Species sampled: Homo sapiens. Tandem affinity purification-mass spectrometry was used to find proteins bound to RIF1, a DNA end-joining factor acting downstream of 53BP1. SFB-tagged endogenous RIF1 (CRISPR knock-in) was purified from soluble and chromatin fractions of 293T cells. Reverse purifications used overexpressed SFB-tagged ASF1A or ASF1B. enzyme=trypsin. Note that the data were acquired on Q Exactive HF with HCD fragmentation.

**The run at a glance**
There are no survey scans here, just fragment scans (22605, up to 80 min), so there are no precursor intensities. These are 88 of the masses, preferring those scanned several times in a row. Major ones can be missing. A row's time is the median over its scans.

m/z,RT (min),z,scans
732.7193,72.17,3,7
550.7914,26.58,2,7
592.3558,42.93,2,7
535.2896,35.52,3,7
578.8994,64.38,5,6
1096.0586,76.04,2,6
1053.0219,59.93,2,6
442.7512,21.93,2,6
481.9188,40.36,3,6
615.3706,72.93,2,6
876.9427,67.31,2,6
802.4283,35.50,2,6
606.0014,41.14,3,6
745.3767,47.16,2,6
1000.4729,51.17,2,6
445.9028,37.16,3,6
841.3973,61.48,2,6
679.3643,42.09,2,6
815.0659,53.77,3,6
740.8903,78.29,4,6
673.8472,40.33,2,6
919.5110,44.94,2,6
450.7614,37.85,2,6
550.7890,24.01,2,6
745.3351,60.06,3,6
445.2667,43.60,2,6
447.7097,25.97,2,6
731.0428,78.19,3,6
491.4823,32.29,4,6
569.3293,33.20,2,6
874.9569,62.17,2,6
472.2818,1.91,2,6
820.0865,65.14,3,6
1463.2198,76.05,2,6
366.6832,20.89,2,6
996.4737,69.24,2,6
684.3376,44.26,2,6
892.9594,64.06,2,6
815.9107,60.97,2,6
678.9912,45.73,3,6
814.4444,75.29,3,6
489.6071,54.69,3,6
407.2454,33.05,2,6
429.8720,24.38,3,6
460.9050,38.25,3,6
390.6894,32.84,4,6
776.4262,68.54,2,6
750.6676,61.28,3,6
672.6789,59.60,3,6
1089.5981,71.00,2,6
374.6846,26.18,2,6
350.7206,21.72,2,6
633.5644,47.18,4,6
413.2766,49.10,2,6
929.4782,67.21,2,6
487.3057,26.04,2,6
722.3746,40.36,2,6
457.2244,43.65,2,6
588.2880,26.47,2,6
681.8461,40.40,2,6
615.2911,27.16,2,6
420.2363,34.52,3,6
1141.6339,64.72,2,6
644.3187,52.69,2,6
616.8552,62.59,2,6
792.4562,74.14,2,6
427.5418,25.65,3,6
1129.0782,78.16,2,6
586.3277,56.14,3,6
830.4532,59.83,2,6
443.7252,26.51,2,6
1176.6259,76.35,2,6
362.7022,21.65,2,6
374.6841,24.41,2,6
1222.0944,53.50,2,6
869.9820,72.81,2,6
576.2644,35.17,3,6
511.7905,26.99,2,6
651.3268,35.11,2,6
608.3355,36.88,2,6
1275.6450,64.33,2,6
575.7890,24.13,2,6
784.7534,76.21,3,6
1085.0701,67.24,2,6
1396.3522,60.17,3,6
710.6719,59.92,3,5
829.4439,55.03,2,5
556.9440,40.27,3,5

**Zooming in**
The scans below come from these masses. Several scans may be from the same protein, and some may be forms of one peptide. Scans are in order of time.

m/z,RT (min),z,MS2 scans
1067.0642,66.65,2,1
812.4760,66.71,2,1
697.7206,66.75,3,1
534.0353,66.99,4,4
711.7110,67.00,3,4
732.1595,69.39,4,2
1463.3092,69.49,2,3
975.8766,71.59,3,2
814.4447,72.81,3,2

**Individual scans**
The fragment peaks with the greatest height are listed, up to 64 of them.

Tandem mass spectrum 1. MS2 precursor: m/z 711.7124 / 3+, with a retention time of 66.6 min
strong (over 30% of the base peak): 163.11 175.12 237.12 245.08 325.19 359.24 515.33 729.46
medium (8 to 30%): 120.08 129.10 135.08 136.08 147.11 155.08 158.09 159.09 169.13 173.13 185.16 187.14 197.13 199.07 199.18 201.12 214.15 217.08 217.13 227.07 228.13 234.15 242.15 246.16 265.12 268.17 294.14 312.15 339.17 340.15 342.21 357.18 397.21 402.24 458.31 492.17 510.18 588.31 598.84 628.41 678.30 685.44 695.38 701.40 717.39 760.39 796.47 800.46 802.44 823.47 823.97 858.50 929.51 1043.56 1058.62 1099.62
Match: EDLQPVQIQSLETLGVLAR + an aluminium ion in place of three protons (+23.958 Da) (site open) 90%
Fragment matches: {"158.09": "y1-NH3", "175.12": "y1", "246.16": "y2", "325.19": "internal-QPV", "342.21": "y3-NH3", "357.18": "internal-DLQ", "359.24": "y3", "458.31": "y4", "492.17": "b4-H2O", "510.18": "b4", "515.33": "y5", "628.41": "y6", "729.46": "y7", "858.50": "y8", "1058.62": "y10"}

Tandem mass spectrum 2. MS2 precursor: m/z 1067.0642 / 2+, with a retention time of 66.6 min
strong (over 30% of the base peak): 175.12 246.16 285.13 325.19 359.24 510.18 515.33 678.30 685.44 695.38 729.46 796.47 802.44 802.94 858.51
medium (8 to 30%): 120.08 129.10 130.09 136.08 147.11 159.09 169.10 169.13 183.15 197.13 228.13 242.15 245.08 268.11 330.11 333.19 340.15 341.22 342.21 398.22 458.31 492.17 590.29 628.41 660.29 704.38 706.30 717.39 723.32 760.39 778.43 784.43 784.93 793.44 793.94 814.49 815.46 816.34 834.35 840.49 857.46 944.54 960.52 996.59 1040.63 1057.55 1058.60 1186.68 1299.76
The same neutral mass as scan 1, at another charge and at about the same time. Shared peaks include that scan's y1, y2, y3, y4, y5, y6, y7 and y8.
Match: EDLQPVQIQSLETLGVLAR, carrying an aluminium ion in place of three protons (+23.958 Da) at an undetermined site 90%
Fragment matches: {"175.12": "y1", "246.16": "y2", "325.19": "internal-QPV", "341.22": "internal-VQI", "342.21": "y3-NH3", "359.24": "y3", "458.31": "y4", "492.17": "b4-H2O", "510.18": "b4", "515.33": "y5", "628.41": "y6", "678.30": "a6", "706.30": "b6", "729.46": "y7", "816.34": "b7-H2O", "834.35": "b7", "840.49": "y8-H2O", "858.51": "y8", "1186.68": "y11", "1299.76": "y12"}

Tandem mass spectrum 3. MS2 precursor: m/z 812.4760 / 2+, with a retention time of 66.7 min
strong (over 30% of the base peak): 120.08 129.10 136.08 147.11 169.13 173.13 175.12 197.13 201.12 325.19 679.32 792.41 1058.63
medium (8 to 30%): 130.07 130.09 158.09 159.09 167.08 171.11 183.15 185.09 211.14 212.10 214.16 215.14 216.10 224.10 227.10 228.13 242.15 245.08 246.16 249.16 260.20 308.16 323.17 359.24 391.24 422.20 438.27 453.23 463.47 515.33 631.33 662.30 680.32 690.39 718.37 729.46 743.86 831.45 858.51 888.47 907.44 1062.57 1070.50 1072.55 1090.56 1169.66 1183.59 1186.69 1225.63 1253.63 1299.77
Against scan 2, the neutral mass is about 509.18 Da lighter. Shared peaks include that scan's y1, y2, y3, y5, y7, y8, y11 and y12.
Match: PVQIQSLETLGVLAR 99%
Fragment matches: {"158.09": "y1-NH3", "169.13": "a2", "175.12": "y1", "197.13": "b2", "246.16": "y2", "308.16": "b3-NH3", "325.19": "b3", "359.24": "y3", "438.27": "b4", "515.33": "y5", "729.46": "y7", "858.51": "y8", "1058.63": "y10", "1169.66": "y11-NH3", "1186.69": "y11", "1299.77": "y12"}

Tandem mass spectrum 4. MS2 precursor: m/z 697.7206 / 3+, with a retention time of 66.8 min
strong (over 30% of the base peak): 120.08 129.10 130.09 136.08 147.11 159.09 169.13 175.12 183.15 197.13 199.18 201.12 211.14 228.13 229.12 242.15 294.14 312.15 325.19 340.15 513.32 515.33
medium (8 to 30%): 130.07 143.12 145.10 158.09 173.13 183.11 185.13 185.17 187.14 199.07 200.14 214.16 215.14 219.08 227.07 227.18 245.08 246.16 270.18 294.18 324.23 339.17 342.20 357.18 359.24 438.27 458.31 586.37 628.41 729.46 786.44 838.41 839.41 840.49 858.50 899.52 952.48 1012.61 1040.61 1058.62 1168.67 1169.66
Match: EDLQPVQIQS[-18.0106]LETLGVLAR 45%; or ED[-18.0106]LQPVQIQSLETLGVLAR 20%; or none of these 35%
Fragment matches, taking the likeliest candidate: {"158.09": "y1-NH3", "175.12": "y1", "227.07": "b2-H2O", "245.08": "b2", "246.16": "y2", "270.18": "internal-LGV", "294.14": "internal-S[-18.0106]LE-H2O", "312.15": "internal-S[-18.0106]LE", "325.19": "internal-QPV", "340.15": "b3-H2O", "357.18": "internal-DLQ", "359.24": "y3", "438.27": "internal-LQPV", "458.31": "y4", "515.33": "y5", "628.41": "y6", "729.46": "y7", "840.49": "y8-H2O", "858.50": "y8", "1040.61": "y10", "1168.67": "y11", "1169.66": "y11 M+1"}

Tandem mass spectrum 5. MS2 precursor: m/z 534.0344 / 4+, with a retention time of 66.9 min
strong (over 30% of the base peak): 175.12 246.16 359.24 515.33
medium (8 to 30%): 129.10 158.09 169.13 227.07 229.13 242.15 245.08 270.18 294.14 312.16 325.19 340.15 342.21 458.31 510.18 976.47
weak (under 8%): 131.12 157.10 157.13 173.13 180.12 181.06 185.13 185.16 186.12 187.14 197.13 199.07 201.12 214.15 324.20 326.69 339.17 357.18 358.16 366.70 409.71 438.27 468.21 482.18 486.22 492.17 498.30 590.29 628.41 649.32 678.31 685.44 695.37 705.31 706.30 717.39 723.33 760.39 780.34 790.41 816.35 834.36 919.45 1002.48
Match: no peptide assigned

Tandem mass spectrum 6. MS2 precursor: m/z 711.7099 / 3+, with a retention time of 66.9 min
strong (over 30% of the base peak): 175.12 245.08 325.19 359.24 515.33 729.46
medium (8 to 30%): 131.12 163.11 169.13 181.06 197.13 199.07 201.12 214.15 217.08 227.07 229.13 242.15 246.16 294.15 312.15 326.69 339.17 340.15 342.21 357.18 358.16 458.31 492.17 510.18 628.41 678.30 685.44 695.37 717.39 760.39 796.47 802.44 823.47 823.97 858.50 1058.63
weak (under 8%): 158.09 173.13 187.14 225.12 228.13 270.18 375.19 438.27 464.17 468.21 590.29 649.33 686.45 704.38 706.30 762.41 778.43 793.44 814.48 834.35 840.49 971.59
Match: no confident match

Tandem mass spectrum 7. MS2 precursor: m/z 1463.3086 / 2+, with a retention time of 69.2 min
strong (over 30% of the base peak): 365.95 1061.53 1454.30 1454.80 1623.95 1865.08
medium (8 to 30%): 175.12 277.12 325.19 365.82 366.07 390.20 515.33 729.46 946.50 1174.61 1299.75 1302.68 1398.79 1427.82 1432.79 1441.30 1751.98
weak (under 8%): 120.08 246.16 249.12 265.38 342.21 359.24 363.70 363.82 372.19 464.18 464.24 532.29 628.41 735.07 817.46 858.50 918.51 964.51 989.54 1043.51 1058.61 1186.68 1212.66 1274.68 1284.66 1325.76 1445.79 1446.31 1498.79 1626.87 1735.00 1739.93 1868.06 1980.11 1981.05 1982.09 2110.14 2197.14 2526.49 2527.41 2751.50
Against scan 3, this peptide measures about 1301.67 Da heavier. Shared peaks include that scan's y2, y3, y5, y7, y8, y10, y11 and y12. Shifted by that mass: scan 3's b2 to 1498.79 (b13 here), b4 to 1739.93 (b15 here).
Match: EFLLTGREDLQPVQIQSLETLGVLAR 99%
Fragment matches: {"120.08": "imm F", "175.12": "y1", "246.16": "y2", "249.12": "a2", "277.12": "b2", "325.19": "internal-QPV", "342.21": "y3-NH3", "359.24": "y3", "372.19": "b3-H2O", "390.20": "b3", "515.33": "y5", "628.41": "y6", "729.46": "y7", "817.46": "b7", "858.50": "y8", "918.51": "a8", "946.50": "b8", "1043.51": "b9-H2O", "1058.61": "y10", "1061.53": "b9", "1174.61": "b10", "1186.68": "y11", "1274.68": "a11", "1284.66": "b11-H2O", "1299.75": "y12", "1302.68": "b11", "1398.79": "y25^2+", "1427.82": "y13", "1454.30": "prec-H2O^2+", "1454.80": "prec-NH3^2+", "1498.79": "b13", "1623.95": "y15", "1739.93": "b15", "1751.98": "y16", "1865.08": "y17", "1980.11": "y18", "2197.14": "b19", "2751.50": "b25"}

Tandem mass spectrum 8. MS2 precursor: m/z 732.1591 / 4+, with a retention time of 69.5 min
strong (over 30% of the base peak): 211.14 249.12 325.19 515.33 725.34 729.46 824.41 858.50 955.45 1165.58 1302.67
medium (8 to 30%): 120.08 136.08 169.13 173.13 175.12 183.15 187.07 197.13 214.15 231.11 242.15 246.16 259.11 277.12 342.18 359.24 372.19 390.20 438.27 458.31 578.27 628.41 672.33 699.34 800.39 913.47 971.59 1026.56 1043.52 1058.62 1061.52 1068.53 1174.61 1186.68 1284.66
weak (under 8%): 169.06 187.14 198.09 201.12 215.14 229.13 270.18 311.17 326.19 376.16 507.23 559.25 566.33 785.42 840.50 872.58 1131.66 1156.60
Same neutral mass as scan 7, at another charge and at about the same time. The peaks in common include scan 7's y2, y3, y5, y6, y7, y8, y10 and y11.
Match: EFLLTGREDLQPVQIQSLETLGVLAR 99%
Fragment matches: {"120.08": "imm F", "169.13": "internal-PV-CO", "173.13": "internal-SL-CO", "175.12": "y1", "187.14": "internal-LT-CO", "197.13": "internal-PV", "201.12": "internal-SL", "214.15": "internal-LQ-CO", "215.14": "internal-LT", "229.13": "y2-NH3", "242.15": "internal-LQ", "246.16": "y2", "249.12": "a2", "259.11": "b2-H2O", "270.18": "internal-LGV", "277.12": "b2", "325.19": "internal-QPV", "359.24": "y3", "372.19": "b3-H2O", "390.20": "b3", "438.27": "internal-LQPV", "458.31": "y4", "515.33": "y5", "566.33": "internal-PVQIQ", "628.41": "y6", "729.46": "y7", "840.50": "y8-H2O", "858.50": "y8", "971.59": "y9", "1043.52": "b9-H2O", "1058.62": "y10", "1061.52": "b9", "1156.60": "b10-H2O", "1174.61": "b10", "1186.68": "y11", "1284.66": "b11-H2O", "1302.67": "b11"}

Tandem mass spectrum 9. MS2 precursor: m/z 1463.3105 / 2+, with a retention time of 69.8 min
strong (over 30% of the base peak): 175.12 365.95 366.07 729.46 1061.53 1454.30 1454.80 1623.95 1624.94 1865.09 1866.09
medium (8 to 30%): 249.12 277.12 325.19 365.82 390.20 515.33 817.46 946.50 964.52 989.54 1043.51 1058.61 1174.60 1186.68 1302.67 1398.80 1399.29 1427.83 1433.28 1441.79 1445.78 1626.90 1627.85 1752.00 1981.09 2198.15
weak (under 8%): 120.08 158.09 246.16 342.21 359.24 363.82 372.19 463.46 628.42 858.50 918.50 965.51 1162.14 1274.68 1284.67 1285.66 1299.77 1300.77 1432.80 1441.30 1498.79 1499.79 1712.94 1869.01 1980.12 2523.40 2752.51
Same neutral mass as scan 8, in a different charge state and at about the same time. Recurring here: scan 8's y2, y3, y5, y6, y7, y8, y10 and y11.
Match: EFLLTGREDLQPVQIQSLETLGVLAR 99%
Fragment matches: {"120.08": "imm F", "158.09": "y1-NH3", "175.12": "y1", "246.16": "y2", "249.12": "a2", "277.12": "b2", "325.19": "internal-QPV", "342.21": "y3-NH3", "359.24": "y3", "372.19": "b3-H2O", "390.20": "b3", "515.33": "y5", "628.42": "y6", "729.46": "y7", "817.46": "b7", "858.50": "y8", "918.50": "a8", "946.50": "b8", "1043.51": "b9-H2O", "1058.61": "y10", "1061.53": "b9", "1174.60": "b10", "1186.68": "y11", "1274.68": "a11", "1284.67": "b11-H2O", "1285.66": "b11-NH3", "1299.77": "y12", "1300.77": "y12 M+1", "1302.67": "b11", "1398.80": "y25^2+", "1399.29": "y25^2+ M+1", "1427.83": "y13", "1454.30": "prec-H2O^2+", "1454.80": "prec-NH3^2+", "1498.79": "b13", "1499.79": "b13 M+1", "1623.95": "y15", "1624.94": "y15 M+1", "1752.00": "y16", "1865.09": "y17", "1866.09": "y17 M+1", "1980.12": "y18"}

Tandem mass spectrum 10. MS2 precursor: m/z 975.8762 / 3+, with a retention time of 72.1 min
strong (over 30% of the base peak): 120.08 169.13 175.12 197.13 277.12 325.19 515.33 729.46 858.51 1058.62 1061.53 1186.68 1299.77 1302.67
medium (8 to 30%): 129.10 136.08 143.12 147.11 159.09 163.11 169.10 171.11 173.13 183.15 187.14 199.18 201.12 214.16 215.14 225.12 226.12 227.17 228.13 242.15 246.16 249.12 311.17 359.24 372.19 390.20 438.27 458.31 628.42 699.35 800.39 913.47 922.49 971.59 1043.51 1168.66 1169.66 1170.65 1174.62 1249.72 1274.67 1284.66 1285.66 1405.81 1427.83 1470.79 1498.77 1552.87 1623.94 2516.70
The same neutral mass as scan 9, in a different charge state, but 2 min later. The peaks in common include that scan's y6, y7, y8, y10, y11, y12, y13 and y15.
Match: EFLLTGREDLQPVQIQSLETLGVLAR 99%
Fragment matches: {"120.08": "imm F", "143.12": "internal-LG-CO", "169.13": "internal-PV-CO", "171.11": "internal-LG", "173.13": "internal-SL-CO", "175.12": "y1", "187.14": "internal-LT-CO", "197.13": "internal-PV", "199.18": "internal-LL-CO", "201.12": "internal-SL", "214.16": "internal-LQ-CO", "215.14": "internal-LT", "226.12": "internal-QP", "227.17": "internal-LL", "228.13": "internal-VQ", "242.15": "internal-LQ", "246.16": "y2", "249.12": "a2", "277.12": "b2", "325.19": "internal-QPV", "359.24": "y3", "372.19": "b3-H2O", "390.20": "b3", "438.27": "internal-LQPV", "458.31": "y4", "515.33": "y5", "628.42": "y6", "729.46": "y7", "858.51": "y8", "971.59": "y9", "1043.51": "b9-H2O", "1058.62": "y10", "1061.53": "b9", "1168.66": "y11-H2O", "1169.66": "y11-NH3", "1174.62": "b10", "1186.68": "y11", "1274.67": "a11", "1284.66": "b11-H2O", "1285.66": "b11-H2O M+1", "1299.77": "y12", "1302.67": "b11", "1427.83": "y13", "1623.94": "y15"}

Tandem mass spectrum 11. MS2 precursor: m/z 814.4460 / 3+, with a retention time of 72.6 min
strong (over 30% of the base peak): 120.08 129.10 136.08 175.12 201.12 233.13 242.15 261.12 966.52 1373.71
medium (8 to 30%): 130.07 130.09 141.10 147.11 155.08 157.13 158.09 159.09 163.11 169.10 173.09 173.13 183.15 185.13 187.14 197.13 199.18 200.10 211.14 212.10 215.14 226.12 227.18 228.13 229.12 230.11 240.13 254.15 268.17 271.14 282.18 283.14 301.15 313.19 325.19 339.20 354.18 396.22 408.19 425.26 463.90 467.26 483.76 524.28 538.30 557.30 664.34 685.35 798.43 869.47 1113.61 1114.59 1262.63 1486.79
Match: GAIATAAQASLLPYFPAIMEHLR 99%
Fragment matches: {"120.08": "imm F", "136.08": "imm Y", "141.10": "internal-PA-CO", "155.08": "internal-AT-H2O", "157.13": "internal-AI-CO", "158.09": "y1-NH3", "169.10": "internal-PA", "173.09": "internal-AT", "173.13": "internal-SL-CO", "175.12": "y1", "183.15": "internal-LP-CO", "185.13": "internal-AI", "199.18": "internal-LL-CO", "200.10": "internal-AQ", "201.12": "internal-SL", "211.14": "internal-LP", "227.18": "internal-LL", "233.13": "internal-PY-CO", "242.15": "b3", "261.12": "internal-PY", "271.14": "internal-AAQ", "282.18": "internal-PAI", "313.19": "b4", "396.22": "b5-H2O", "408.19": "internal-PYF", "425.26": "y3", "467.26": "b6-H2O", "483.76": "y8^2+", "538.30": "b7-H2O", "557.30": "y9^2+", "685.35": "y5", "798.43": "y6", "869.47": "y7", "966.52": "y8", "1373.71": "y11", "1486.79": "y12"}

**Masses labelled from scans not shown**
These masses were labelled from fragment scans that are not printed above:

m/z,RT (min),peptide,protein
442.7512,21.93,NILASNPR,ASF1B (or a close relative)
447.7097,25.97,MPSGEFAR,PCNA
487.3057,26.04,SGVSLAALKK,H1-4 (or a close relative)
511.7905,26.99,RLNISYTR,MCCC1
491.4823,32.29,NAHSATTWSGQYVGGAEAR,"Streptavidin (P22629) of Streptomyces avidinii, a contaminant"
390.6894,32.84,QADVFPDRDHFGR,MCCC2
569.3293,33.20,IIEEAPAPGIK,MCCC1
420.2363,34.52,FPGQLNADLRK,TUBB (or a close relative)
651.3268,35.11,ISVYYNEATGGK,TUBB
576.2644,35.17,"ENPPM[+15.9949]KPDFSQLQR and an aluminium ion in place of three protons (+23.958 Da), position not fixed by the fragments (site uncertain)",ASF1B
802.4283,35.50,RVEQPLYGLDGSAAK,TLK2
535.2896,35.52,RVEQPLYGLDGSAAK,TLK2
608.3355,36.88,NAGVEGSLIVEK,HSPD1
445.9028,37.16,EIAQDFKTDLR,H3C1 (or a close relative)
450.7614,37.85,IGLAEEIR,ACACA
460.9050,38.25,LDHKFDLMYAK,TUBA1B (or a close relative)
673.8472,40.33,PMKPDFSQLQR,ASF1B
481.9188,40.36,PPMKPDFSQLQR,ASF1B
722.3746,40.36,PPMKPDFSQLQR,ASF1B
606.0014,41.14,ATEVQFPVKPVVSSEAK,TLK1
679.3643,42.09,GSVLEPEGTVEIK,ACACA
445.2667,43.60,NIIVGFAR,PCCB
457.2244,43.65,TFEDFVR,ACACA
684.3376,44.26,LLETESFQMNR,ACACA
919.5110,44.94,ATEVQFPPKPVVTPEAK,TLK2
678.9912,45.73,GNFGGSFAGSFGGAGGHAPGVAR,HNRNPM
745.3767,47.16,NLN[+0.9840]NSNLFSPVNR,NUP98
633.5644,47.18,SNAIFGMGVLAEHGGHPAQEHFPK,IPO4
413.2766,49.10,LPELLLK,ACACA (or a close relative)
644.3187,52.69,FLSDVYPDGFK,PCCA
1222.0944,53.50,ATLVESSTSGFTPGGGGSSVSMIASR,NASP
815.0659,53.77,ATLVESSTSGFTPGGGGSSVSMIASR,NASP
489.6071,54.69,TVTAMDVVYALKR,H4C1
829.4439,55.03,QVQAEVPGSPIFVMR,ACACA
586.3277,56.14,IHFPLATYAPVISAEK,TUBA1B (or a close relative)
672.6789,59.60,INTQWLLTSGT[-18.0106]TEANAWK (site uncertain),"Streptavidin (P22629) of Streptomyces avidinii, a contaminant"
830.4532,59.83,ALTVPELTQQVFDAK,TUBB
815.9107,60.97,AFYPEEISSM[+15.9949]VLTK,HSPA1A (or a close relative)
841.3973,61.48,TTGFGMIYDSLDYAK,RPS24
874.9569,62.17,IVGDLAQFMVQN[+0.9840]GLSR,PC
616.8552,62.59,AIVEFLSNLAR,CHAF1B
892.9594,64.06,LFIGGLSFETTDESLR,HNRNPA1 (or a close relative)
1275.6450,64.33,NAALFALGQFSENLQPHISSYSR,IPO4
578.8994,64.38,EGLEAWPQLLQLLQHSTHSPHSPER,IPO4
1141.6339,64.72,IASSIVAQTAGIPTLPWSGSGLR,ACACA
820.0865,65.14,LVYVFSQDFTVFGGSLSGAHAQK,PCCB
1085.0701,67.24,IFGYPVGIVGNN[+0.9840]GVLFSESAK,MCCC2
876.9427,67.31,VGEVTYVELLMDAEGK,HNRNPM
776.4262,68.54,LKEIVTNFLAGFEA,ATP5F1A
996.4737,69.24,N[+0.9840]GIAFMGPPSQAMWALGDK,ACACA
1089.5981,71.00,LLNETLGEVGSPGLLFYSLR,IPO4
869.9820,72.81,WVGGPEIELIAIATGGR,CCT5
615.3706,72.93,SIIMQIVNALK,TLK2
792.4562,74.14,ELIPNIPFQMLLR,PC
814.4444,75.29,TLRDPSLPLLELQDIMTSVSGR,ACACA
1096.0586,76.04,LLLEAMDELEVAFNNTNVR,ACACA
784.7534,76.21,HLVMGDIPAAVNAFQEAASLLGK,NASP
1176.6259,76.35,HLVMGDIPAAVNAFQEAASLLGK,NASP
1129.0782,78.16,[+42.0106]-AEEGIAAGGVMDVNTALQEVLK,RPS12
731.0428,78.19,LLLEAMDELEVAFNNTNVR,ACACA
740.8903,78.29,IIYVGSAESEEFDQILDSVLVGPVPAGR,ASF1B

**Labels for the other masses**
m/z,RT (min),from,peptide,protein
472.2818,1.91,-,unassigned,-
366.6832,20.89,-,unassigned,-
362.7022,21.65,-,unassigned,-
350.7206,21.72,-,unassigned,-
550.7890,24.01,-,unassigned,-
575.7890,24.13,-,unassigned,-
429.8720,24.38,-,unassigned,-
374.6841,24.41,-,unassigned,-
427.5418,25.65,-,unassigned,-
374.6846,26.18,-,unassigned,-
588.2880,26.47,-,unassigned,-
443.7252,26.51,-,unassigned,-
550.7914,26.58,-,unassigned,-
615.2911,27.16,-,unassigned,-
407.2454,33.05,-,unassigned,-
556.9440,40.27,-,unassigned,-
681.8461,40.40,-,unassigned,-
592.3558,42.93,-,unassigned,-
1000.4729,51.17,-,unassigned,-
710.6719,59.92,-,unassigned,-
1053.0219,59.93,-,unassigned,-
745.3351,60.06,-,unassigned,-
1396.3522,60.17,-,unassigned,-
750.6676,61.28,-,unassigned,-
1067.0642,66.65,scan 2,EDLQPVQIQSLETLGVLAR with an aluminium ion in place of three protons (+23.958 Da) (unlocalised),IPO4
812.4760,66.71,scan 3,PVQIQSLETLGVLAR,IPO4
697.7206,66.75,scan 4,EDLQPVQIQS[-18.0106]LETLGVLAR (only a guess),"IPO4, if the peptide is right"
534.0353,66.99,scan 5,unassigned,-
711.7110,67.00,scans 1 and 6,EDLQPVQIQSLETLGVLAR with an aluminium ion in place of three protons (+23.958 Da) (unlocalised),IPO4
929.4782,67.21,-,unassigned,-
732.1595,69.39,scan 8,EFLLTGREDLQPVQIQSLETLGVLAR,IPO4
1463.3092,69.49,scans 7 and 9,EFLLTGREDLQPVQIQSLETLGVLAR,IPO4
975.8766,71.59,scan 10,EFLLTGREDLQPVQIQSLETLGVLAR,IPO4
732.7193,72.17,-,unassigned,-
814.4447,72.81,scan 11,GAIATAAQASLLPYFPAIMEHLR,IPO4
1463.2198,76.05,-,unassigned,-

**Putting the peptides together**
- Scans 1, 2, 3, 7, 8, 9, 10 and 11: 4 peptides of Importin-4 (IPO4, Q8TEX9). These scans cover residues 505-553 of its 1081 residues. Scan 4 may belong here too.